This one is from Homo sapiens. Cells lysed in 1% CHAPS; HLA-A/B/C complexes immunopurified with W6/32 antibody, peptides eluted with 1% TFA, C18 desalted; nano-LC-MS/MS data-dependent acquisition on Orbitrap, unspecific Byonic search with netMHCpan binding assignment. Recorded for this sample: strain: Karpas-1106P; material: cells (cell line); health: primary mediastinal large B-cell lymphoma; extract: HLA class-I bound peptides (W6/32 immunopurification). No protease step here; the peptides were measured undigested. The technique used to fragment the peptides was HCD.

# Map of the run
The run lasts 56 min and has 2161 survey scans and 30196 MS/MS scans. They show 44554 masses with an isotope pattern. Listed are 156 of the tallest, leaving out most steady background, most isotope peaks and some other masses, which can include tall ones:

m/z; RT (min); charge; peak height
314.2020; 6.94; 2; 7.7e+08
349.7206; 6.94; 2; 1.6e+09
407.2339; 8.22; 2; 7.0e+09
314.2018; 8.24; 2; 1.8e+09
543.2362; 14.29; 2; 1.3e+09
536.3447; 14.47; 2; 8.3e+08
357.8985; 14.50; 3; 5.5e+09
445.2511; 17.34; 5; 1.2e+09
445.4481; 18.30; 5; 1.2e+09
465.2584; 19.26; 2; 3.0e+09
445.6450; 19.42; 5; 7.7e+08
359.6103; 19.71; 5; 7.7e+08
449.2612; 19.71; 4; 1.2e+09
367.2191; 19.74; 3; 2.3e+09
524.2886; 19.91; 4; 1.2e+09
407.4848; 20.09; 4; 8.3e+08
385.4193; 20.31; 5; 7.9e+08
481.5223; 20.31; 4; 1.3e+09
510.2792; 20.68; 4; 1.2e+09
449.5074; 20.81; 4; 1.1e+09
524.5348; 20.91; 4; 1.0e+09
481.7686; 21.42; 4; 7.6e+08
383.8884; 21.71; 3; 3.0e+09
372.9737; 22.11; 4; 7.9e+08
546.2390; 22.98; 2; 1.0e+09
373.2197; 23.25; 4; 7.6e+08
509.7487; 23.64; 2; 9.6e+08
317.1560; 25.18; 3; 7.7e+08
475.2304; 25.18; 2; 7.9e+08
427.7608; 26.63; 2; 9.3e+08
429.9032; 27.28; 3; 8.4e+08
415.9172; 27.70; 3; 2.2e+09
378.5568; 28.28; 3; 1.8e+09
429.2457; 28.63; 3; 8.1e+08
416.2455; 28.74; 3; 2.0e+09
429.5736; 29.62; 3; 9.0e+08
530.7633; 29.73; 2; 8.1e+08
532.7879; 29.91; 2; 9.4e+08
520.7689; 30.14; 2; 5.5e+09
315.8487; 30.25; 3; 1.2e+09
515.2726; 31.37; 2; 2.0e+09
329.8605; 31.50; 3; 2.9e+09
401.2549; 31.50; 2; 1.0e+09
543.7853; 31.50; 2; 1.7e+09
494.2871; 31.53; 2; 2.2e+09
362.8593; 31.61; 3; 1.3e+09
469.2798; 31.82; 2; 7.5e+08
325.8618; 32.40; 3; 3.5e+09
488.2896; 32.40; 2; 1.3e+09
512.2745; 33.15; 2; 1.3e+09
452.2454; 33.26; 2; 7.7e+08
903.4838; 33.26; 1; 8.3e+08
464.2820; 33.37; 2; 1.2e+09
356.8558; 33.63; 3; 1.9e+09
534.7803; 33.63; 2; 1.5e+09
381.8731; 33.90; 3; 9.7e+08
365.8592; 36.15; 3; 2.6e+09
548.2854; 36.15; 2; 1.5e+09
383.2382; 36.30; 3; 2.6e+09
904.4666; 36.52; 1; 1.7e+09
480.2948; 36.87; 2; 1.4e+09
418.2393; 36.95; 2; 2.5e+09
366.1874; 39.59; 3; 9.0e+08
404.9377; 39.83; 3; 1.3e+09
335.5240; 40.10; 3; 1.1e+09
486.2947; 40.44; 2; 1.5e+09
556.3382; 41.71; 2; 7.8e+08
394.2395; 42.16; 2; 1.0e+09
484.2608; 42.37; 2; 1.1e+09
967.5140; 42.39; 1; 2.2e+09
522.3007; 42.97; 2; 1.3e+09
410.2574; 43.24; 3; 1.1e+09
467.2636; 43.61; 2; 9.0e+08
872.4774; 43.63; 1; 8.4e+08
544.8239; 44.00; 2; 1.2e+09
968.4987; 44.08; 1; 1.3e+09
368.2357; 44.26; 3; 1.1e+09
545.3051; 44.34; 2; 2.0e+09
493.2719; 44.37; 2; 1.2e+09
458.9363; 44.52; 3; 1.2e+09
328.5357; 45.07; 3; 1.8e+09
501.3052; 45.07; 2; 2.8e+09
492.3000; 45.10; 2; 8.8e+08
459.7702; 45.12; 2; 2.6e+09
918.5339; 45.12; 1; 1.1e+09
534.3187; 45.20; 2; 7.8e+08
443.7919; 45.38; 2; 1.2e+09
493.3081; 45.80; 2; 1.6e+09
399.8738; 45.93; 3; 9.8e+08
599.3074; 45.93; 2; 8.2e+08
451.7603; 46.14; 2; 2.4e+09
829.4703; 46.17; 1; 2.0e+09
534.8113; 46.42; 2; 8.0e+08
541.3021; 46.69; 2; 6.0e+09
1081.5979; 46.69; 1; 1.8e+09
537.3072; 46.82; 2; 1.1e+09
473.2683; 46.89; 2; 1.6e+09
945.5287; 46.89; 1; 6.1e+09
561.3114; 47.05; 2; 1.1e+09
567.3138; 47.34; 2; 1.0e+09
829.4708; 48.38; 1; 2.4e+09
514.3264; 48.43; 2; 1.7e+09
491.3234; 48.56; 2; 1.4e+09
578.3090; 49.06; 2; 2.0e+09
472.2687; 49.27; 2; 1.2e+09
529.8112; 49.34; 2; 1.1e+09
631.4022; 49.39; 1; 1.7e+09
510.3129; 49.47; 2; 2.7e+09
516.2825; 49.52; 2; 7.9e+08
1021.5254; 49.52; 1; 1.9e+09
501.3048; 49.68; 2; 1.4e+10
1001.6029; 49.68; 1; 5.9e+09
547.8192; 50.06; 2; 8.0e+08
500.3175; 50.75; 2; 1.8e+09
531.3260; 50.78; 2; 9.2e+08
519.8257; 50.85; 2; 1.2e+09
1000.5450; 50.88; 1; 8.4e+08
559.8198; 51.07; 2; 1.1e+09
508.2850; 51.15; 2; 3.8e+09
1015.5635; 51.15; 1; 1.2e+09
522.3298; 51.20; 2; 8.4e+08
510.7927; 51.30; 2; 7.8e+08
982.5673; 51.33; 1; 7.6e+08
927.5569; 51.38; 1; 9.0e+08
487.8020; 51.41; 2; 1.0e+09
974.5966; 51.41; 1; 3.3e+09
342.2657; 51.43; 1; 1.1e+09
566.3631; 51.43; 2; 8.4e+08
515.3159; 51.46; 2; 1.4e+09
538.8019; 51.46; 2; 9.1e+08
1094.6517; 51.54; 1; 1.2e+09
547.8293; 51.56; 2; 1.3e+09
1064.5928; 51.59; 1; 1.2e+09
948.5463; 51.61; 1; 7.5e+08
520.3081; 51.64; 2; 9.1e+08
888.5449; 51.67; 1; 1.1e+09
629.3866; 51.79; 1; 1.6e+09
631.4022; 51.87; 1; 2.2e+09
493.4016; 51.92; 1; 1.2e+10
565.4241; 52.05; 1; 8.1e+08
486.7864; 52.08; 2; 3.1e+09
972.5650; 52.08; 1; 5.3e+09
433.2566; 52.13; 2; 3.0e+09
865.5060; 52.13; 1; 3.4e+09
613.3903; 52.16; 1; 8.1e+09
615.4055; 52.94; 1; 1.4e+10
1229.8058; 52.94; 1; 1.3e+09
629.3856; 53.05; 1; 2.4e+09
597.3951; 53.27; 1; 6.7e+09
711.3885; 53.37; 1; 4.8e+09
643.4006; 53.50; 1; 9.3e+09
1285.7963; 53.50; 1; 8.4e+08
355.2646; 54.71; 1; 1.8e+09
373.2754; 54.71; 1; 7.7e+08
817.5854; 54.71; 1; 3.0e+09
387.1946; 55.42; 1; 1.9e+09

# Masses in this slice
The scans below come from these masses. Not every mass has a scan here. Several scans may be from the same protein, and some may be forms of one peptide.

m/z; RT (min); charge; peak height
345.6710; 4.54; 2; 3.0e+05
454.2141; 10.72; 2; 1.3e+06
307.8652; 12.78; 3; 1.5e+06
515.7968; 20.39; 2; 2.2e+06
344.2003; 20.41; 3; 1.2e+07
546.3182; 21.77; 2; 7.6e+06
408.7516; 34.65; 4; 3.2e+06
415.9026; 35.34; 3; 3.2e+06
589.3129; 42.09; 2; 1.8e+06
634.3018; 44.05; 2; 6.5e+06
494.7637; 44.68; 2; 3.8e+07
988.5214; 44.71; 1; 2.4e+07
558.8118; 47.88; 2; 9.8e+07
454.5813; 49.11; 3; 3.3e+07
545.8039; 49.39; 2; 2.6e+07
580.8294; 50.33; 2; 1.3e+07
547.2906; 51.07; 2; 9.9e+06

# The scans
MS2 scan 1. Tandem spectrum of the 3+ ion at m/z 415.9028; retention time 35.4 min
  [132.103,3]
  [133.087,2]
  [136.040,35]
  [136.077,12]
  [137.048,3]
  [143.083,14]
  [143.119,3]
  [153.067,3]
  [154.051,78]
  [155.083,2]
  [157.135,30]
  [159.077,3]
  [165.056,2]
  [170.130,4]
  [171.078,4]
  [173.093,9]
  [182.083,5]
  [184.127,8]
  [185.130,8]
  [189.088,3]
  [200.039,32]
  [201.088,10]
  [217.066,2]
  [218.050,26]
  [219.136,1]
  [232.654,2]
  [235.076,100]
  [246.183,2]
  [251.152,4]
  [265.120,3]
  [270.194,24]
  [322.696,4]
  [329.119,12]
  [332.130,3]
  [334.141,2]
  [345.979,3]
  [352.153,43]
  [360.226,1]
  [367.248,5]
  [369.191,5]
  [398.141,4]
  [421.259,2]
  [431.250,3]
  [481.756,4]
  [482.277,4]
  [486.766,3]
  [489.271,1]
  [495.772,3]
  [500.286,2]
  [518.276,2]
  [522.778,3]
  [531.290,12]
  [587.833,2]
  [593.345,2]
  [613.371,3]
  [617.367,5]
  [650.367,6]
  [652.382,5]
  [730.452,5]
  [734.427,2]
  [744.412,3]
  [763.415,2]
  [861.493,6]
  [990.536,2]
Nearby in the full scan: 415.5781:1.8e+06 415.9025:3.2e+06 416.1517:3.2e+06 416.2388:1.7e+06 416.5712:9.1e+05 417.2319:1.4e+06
Rank 1: ALAEMLKENKV - 0.90
Identified fragments: {"a(2)": 157.135, "b(2)": 185.130, "y(2)": 246.183, "y(3)": 360.226, "y(7)^2": 431.250, "y(8)-H2O^2": 486.766, "y(4)": 489.271, "y(8)^2": 495.772, "y(9)-NH3^2": 522.778, "y(9)^2": 531.290, "y(10)^2": 587.833, "y(5)": 617.367, "y(6)": 730.452, "y(7)": 861.493, "y(8)": 990.536}

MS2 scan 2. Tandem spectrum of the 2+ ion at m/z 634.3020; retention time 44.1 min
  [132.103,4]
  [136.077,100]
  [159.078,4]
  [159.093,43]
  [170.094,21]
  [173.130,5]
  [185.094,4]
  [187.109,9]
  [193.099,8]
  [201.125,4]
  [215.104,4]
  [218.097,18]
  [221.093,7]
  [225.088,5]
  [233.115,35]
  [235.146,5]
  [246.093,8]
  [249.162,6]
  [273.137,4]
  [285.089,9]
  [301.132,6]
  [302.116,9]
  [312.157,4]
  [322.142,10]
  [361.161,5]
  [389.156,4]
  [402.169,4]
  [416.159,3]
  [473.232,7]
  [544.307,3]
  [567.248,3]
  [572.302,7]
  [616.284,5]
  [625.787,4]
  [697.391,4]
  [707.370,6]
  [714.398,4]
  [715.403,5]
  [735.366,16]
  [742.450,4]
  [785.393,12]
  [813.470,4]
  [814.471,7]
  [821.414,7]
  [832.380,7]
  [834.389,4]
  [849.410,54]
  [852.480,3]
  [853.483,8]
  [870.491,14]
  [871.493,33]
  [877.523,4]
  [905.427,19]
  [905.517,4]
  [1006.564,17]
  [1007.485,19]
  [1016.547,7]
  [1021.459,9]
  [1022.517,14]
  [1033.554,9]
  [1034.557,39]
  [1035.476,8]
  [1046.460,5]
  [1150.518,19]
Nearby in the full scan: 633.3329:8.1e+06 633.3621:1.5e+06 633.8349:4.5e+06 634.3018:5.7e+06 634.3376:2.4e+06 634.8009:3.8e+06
Rank 1: NMARVYNWDV - 0.99
Identified fragments: {"imm. Y": 136.077, "imm. W": 159.093, "y(2)-H2O": 215.104, "a(2)": 218.097, "y(2)": 233.115, "b(2)": 246.093, "internal NW-CO": 273.137, "internal NW": 301.132, "internal WD": 302.116, "internal NWD": 416.159, "b(4)": 473.232, "a(5)": 544.307, "b(9)-NH3^2": 567.248, "b(5)": 572.302, "parent-NH3^2": 625.787, "a(6)": 707.370, "b(6)": 735.366, "a(7)": 821.414, "b(7)-NH3": 832.380, "b(7)": 849.410, "y(8)": 1022.517, "b(9)": 1150.518}

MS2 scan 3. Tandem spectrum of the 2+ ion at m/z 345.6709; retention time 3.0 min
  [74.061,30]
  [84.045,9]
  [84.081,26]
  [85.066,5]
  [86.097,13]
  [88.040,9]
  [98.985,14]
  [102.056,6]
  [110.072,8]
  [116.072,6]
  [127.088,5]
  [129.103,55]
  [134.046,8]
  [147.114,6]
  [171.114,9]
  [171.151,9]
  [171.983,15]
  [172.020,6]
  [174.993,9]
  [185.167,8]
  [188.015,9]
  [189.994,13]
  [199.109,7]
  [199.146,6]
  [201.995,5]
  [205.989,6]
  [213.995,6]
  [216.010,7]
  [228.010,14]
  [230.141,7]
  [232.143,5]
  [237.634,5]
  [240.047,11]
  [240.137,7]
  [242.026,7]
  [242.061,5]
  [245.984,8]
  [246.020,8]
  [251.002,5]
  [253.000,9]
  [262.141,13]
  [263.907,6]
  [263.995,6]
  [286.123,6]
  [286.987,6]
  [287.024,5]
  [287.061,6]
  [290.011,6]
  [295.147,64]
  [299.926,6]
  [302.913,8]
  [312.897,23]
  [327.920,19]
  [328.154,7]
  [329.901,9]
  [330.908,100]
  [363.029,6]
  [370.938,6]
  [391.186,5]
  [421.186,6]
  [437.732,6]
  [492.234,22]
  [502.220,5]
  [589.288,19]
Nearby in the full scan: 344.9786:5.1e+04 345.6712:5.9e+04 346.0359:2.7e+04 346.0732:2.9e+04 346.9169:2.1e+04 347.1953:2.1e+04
Rank 1: unknown

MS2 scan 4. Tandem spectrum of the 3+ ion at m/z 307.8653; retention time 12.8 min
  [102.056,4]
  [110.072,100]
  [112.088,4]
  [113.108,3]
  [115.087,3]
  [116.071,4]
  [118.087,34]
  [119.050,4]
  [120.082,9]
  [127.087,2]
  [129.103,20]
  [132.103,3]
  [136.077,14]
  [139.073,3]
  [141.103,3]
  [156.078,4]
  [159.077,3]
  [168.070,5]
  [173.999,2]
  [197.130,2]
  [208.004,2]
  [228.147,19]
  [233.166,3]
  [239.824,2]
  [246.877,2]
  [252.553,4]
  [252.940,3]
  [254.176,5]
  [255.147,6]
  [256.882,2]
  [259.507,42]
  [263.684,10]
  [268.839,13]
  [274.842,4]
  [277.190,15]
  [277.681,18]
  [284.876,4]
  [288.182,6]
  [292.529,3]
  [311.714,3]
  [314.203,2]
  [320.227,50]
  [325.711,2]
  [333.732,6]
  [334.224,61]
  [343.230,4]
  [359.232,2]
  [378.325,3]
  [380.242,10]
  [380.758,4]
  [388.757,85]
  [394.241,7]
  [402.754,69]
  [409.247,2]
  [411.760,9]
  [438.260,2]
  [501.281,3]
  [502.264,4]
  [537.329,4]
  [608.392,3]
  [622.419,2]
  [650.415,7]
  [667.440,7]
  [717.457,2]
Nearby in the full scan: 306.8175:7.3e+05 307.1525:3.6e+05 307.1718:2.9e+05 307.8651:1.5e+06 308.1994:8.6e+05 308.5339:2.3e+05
Rank 1: RAARVIHV - 0.98
Identified fragments: {"imm. H": 110.072, "imm. R-NH3": 112.088, "y(1)": 118.087, "b(2)": 228.147, "y(2)": 255.147, "b(5)^2": 277.681, "b(6)-NH3^2": 325.711, "b(6)^2": 334.224, "b(7)-NH3^2": 394.241, "b(7)^2": 402.754, "b(4)-NH3": 438.260, "b(5)-NH3": 537.329, "b(6)-NH3": 650.415, "b(6)": 667.440}

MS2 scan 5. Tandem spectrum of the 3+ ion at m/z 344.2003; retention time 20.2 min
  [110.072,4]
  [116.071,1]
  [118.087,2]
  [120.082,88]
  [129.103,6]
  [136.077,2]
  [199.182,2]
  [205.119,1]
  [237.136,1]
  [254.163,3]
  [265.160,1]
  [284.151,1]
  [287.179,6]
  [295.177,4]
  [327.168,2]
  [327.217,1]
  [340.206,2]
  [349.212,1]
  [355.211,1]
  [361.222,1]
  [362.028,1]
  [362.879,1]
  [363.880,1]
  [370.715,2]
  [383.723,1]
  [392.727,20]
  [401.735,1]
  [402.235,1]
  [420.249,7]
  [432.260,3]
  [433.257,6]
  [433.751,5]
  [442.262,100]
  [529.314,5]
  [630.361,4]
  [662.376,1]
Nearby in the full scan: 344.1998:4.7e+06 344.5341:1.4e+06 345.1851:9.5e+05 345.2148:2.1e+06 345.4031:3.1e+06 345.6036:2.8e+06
Rank 1: FPRTPARSV - 0.99
Identified fragments: {"y(1)": 118.087, "imm. F": 120.082, "y(2)": 205.119, "internal PR": 254.163, "y(5)^2": 265.160, "y(8)^3": 295.177, "internal PRT": 355.211, "y(3)": 361.222, "y(4)": 432.260, "y(8)-H2O^2": 433.257, "y(8)-NH3^2": 433.751, "y(8)^2": 442.262, "y(5)": 529.314, "y(6)": 630.361}

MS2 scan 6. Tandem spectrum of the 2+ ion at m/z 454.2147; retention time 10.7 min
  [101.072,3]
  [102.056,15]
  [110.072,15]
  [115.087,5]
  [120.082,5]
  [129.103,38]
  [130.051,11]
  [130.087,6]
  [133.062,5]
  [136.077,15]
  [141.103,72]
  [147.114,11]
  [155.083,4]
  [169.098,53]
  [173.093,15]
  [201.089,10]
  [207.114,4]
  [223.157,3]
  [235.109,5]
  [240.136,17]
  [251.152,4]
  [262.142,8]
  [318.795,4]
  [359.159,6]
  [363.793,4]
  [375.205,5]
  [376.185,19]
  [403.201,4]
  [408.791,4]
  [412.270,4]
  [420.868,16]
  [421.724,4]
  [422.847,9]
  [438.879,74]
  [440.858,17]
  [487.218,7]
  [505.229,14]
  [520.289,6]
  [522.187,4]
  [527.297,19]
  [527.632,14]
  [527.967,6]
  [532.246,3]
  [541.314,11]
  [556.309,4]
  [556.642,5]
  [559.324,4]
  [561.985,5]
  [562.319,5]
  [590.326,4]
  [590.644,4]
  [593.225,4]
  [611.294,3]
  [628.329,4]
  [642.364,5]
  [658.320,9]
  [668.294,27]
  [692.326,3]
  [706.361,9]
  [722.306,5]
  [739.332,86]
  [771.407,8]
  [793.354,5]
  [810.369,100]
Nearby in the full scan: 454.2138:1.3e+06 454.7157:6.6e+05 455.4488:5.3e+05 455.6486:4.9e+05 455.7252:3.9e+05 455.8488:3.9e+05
Rank 1: PAAYENDK - 0.99
Identified fragments: {"imm. E": 102.056, "y(1)-H2O": 129.103, "y(1)-NH3": 130.087, "imm. Y": 136.077, "a(2)": 141.103, "y(1)": 147.114, "b(2)": 169.098, "internal AY-CO": 207.114, "internal AY": 235.109, "b(3)": 240.136, "y(2)": 262.142, "y(3)-NH3": 359.159, "a(4)": 375.205, "y(3)": 376.185, "b(4)": 403.201, "y(4)-H2O": 487.218, "y(4)": 505.229, "internal YEND": 522.187, "b(5)": 532.246, "y(5)": 668.294, "y(6)-NH3": 722.306, "y(6)": 739.332, "y(7)": 810.369}

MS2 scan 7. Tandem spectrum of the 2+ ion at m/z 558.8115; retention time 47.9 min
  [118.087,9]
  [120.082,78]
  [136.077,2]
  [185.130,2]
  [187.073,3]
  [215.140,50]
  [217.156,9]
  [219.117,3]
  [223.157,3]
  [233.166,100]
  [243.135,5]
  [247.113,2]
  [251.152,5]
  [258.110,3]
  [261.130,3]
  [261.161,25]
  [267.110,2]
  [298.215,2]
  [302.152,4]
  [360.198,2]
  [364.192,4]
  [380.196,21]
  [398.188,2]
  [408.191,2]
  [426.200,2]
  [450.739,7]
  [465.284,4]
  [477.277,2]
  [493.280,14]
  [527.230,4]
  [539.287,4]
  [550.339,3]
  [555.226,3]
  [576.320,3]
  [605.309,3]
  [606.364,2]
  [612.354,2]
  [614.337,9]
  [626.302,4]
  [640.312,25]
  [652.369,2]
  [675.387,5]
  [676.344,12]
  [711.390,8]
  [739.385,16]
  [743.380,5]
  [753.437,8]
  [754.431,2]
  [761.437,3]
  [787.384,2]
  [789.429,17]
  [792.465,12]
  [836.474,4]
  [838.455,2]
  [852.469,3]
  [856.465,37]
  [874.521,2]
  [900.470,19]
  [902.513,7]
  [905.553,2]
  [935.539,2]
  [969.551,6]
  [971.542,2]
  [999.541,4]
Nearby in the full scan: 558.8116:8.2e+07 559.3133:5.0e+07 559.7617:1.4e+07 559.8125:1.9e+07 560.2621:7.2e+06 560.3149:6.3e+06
Rank 1: FILEHIM[Oxidation]VV - 0.99
Identified fragments: {"y(1)": 118.087, "imm. F": 120.082, "internal LE-CO": 215.140, "y(2)": 217.156, "internal M[Oxidation]V-CO": 219.117, "internal HI-CO": 223.157, "a(2)": 233.166, "internal LE": 243.135, "internal M[Oxidation]V": 247.113, "internal HI": 251.152, "internal IM[Oxidation]": 261.130, "b(2)": 261.161, "internal EH": 267.110, "internal IM[Oxidation]V": 360.198, "y(3)": 364.192, "internal LEH": 380.196, "internal HIM[Oxidation]": 398.188, "b(7)^2": 450.739, "y(4)": 477.277, "internal ILEH": 493.280, "internal EHIM[Oxidation]": 527.230, "y(5)-CH4SO": 550.339, "y(5)": 614.337, "y(6)": 743.380, "b(6)": 753.437, "y(7)-CH4SO": 792.465, "b(7)-CH4SO": 836.474, "y(7)-H2O": 838.455, "y(7)": 856.465, "b(7)": 900.470, "y(8)-CH4SO": 905.553, "b(8)-CH4SO": 935.539, "y(8)": 969.551, "a(8)": 971.542, "b(8)": 999.541}

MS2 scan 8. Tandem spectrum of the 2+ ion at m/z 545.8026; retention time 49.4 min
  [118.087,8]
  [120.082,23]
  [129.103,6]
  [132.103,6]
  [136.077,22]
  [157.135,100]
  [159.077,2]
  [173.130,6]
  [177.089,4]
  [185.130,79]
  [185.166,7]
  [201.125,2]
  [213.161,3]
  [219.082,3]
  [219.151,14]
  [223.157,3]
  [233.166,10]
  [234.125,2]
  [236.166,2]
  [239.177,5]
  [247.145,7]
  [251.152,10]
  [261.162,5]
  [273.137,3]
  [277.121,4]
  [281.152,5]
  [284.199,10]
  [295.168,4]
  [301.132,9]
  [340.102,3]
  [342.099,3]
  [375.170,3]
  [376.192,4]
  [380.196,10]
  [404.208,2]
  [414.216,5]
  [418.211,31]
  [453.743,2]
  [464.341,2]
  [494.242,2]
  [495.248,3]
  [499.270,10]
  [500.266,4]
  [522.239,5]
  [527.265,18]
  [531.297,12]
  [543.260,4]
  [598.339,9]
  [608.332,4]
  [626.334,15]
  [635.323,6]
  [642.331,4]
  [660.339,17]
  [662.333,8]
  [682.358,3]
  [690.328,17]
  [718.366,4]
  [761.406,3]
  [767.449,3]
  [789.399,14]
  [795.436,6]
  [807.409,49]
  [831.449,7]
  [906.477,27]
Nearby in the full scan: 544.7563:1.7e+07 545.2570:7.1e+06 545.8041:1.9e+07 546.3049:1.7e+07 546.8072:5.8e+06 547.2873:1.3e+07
Rank 1: ALVFELHYV - 0.99
Identified fragments: {"y(1)": 118.087, "imm. F": 120.082, "imm. Y": 136.077, "a(2)": 157.135, "b(2)": 185.130, "internal LV-CO": 185.166, "internal LV": 213.161, "internal VF-CO": 219.151, "internal LH-CO": 223.157, "internal VF": 247.145, "internal LH": 251.152, "internal HY-CO": 273.137, "internal FE": 277.121, "y(2)": 281.152, "b(3)": 284.199, "internal HY": 301.132, "internal VFE": 376.192, "internal ELH": 380.196, "y(6)^2": 404.208, "internal LHY": 414.216, "y(3)": 418.211, "y(7)^2": 453.743, "internal FELH": 527.265, "y(4)": 531.297, "internal ELHY": 543.260, "y(5)-H2O": 642.331, "y(5)": 660.339, "y(6)-H2O": 789.399, "y(6)": 807.409, "y(7)": 906.477}

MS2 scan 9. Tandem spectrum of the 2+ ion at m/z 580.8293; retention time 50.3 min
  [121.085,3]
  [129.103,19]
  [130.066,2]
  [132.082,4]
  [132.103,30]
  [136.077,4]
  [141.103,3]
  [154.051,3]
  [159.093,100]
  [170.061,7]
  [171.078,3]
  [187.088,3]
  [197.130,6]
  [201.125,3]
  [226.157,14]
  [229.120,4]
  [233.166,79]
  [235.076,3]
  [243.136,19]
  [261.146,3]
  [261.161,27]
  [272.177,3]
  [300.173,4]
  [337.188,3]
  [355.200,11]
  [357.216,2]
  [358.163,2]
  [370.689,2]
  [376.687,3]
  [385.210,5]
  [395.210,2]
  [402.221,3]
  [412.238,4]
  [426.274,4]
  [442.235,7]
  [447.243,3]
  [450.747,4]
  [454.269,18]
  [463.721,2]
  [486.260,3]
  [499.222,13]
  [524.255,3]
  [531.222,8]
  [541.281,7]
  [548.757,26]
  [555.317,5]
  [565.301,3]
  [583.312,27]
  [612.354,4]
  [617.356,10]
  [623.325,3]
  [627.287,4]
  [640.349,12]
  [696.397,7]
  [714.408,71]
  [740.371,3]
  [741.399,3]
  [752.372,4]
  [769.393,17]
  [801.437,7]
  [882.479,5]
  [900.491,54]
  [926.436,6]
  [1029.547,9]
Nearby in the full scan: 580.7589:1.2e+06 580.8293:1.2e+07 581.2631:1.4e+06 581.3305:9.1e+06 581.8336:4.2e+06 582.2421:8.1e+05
Rank 1: FLWPKEVEL - 0.90
Identified fragments: {"y(1)": 132.103, "imm. W": 159.093, "internal EV-CO": 201.125, "internal PK": 226.157, "internal EV": 229.120, "a(2)": 233.166, "y(2)-H2O": 243.136, "y(2)": 261.146, "b(2)": 261.161, "y(5)-H2O^2": 300.173, "internal PKE-H2O": 337.188, "internal PKE": 355.200, "internal KEV": 357.216, "internal EVE": 358.163, "internal WPK": 412.238, "b(3)": 447.243, "internal PKEV": 454.269, "internal KEVE": 486.260, "internal WPKE": 541.281, "internal PKEVE": 583.312, "y(5)": 617.356, "y(6)-H2O": 696.397, "y(6)": 714.408, "b(6)": 801.437, "b(8)": 1029.547}

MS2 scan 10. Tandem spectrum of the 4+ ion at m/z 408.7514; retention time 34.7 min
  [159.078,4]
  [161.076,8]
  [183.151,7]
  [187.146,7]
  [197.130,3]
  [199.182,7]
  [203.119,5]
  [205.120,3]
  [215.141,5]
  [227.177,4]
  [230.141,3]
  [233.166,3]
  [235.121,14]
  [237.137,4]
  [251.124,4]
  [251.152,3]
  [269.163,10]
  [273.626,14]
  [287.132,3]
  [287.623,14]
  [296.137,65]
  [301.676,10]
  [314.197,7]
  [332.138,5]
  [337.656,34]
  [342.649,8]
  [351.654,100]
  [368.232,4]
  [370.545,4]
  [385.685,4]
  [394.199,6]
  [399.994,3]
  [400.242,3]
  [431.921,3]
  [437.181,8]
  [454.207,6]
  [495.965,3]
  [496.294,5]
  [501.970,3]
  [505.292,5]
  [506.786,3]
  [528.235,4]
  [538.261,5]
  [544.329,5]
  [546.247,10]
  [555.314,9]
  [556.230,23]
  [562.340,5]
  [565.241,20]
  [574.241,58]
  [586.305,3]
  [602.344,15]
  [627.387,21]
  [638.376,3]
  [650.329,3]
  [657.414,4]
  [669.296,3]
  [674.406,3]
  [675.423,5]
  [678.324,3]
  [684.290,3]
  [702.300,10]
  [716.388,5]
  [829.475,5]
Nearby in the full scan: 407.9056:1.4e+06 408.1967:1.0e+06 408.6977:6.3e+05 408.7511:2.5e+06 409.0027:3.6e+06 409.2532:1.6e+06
Rank 1: KPIHTIILNPHVHL - 0.90
Identified fragments: {"b(4)-NH3^2": 230.141, "y(2)-H2O": 251.152, "y(2)": 269.163, "y(5)^2": 301.676, "y(3)": 368.232, "y(11)^3": 431.921, "y(13)^3": 501.970, "y(4)": 505.292, "y(5)": 602.344, "y(11)-H2O^2": 638.376, "y(6)": 716.388, "y(7)": 829.475}

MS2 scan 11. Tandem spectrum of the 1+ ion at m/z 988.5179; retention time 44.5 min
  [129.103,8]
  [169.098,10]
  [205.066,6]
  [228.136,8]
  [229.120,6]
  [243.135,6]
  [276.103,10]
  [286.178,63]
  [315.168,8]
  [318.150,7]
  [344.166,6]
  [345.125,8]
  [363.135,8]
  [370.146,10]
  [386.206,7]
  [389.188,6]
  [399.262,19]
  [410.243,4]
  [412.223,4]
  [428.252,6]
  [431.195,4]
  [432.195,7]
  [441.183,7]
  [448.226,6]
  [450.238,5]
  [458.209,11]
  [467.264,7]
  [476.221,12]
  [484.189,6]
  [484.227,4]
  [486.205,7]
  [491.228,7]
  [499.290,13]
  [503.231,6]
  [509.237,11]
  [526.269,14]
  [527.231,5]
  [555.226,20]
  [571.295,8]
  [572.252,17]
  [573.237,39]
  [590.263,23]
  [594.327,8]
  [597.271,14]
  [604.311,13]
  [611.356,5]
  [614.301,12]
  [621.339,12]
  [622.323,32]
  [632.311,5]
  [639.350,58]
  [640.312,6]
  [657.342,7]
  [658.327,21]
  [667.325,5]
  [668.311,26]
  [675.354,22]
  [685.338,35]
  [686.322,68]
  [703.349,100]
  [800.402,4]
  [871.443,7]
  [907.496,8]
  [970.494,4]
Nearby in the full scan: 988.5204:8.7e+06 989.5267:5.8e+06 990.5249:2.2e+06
Rank 1: GM[Oxidation]ASLNLPAV - 0.99
Identified fragments: {"internal PA": 169.098, "b(2)": 205.066, "internal LN": 228.136, "b(3)": 276.103, "y(3)": 286.178, "internal SLN": 315.168, "b(4)": 363.135, "internal ASLN": 386.206, "y(4)": 399.262, "b(5)-CH4SO": 412.223, "internal SLNL": 428.252, "a(5)": 448.226, "b(5)-H2O": 458.209, "b(5)": 476.221, "b(6)-CH4SO": 526.269, "b(6)-H2O": 572.252, "b(6)-NH3": 573.237, "b(6)": 590.263, "b(7)-CH4SO": 639.350, "a(7)": 675.354, "b(7)-H2O": 685.338, "b(7)-NH3": 686.322, "b(7)": 703.349, "b(8)": 800.402, "b(9)": 871.443}

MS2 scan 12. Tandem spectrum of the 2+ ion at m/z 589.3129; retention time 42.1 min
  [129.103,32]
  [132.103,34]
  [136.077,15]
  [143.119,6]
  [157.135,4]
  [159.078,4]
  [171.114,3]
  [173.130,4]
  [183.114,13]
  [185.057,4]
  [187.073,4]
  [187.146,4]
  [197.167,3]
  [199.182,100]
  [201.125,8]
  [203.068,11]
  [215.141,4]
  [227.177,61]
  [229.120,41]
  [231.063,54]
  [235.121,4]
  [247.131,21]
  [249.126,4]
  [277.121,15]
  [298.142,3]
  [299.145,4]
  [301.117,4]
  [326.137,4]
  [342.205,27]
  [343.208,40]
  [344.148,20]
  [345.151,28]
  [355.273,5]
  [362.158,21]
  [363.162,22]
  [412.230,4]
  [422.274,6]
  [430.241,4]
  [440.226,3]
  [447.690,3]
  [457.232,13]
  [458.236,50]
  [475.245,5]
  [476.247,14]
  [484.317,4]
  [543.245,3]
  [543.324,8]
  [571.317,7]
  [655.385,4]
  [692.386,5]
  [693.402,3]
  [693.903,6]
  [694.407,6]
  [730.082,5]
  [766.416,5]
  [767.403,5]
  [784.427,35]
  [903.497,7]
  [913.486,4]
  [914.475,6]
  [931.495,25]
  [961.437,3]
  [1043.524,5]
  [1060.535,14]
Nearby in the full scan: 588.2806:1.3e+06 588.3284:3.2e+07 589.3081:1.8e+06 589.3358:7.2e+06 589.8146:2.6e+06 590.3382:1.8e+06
Rank 1: KLLENGEFEV - 0.99
Identified fragments: {"y(2)-H2O": 229.120, "y(2)": 247.131, "b(3)": 355.273, "b(4)": 484.317, "b(6)": 655.385, "b(7)-H2O": 766.416, "b(7)-NH3": 767.403, "b(7)": 784.427, "a(8)": 903.497, "b(8)-H2O": 913.486, "b(8)-NH3": 914.475, "b(8)": 931.495, "b(9)": 1060.535}

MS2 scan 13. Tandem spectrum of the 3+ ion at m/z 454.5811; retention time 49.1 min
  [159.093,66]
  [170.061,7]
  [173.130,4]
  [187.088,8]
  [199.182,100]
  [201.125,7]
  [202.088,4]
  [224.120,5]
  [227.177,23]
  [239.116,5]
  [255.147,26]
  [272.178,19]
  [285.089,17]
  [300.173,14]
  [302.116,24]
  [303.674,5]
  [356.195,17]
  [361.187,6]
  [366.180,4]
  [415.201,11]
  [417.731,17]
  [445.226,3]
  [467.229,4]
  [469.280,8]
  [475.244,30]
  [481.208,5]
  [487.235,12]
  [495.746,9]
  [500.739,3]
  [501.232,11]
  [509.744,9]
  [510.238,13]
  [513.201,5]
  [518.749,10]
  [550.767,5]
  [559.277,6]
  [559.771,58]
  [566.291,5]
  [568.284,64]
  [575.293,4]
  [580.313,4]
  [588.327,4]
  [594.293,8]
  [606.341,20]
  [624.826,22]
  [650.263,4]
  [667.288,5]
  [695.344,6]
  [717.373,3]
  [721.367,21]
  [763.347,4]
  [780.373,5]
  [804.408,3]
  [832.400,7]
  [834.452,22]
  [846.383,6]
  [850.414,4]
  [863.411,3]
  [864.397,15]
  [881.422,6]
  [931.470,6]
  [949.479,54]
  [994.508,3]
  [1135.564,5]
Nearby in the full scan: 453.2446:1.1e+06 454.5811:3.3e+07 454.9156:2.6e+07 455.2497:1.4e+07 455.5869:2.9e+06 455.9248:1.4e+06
Rank 1: ILWDLDHLTHV - 0.99
Identified fragments: {"imm. W": 159.093, "a(2)": 199.182, "b(2)": 227.177, "internal TH": 239.116, "y(2)": 255.147, "internal LW-CO": 272.178, "internal LW": 300.173, "internal WD": 302.116, "y(5)^2": 303.674, "y(3)": 356.195, "y(6)^2": 361.187, "internal LDH": 366.180, "internal LWD": 415.201, "y(7)^2": 417.731, "internal DHLT": 467.229, "y(4)": 469.280, "y(8)^2": 475.244, "internal DLDH": 481.208, "y(9)-H2O^2": 559.277, "y(9)^2": 568.284, "y(5)-H2O": 588.327, "y(5)": 606.341, "y(10)^2": 624.826, "y(6)": 721.367, "y(7)": 834.452, "y(8)-H2O": 931.470, "y(8)": 949.479, "y(9)": 1135.564}

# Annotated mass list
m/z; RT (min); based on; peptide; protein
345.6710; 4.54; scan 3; no label; -
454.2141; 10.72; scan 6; PAAYENDK; UQCRQ
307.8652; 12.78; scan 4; RAARVIHV; CTNNA1
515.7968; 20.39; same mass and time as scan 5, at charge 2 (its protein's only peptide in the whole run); FPRTPARSV; CISD3 (rests on one peptide)
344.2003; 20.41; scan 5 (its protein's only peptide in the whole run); FPRTPARSV; CISD3 (rests on one peptide)
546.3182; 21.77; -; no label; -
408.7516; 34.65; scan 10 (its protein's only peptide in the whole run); KPIHTIILNPHVHL; CAMK2D (rests on one peptide)
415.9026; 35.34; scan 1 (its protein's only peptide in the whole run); ALAEMLKENKV; TMOD1 (rests on one peptide)
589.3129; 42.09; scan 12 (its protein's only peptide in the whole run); KLLENGEFEV; ATAD2B (rests on one peptide)
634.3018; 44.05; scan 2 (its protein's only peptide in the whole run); NMARVYNWDV; VBP1 (rests on one peptide)
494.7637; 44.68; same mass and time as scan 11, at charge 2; GM[Oxidation]ASLNLPAV; CTNNA1
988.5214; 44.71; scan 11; GM[Oxidation]ASLNLPAV; CTNNA1
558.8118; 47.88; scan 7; FILEHIM[Oxidation]VV; WDFY4
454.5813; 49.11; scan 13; ILWDLDHLTHV; WDFY4
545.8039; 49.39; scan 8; ALVFELHYV; WDFY4
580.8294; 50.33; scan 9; FLWPKEVEL; CARMIL2
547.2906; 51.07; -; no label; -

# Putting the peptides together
- Scans 4 and 11: 2 peptides of Catenin alpha-1 (CTNNA1, P35221). These scans cover residues 548-555 and 848-857 of its 906 residues.
- Scans 7, 8 and 13: 3 peptides of WD repeat- and FYVE domain-containing protein 4 (WDFY4, Q6ZS81). These scans cover residues 454-462, 1987-1995 and 3007-3017 of its 3184 residues.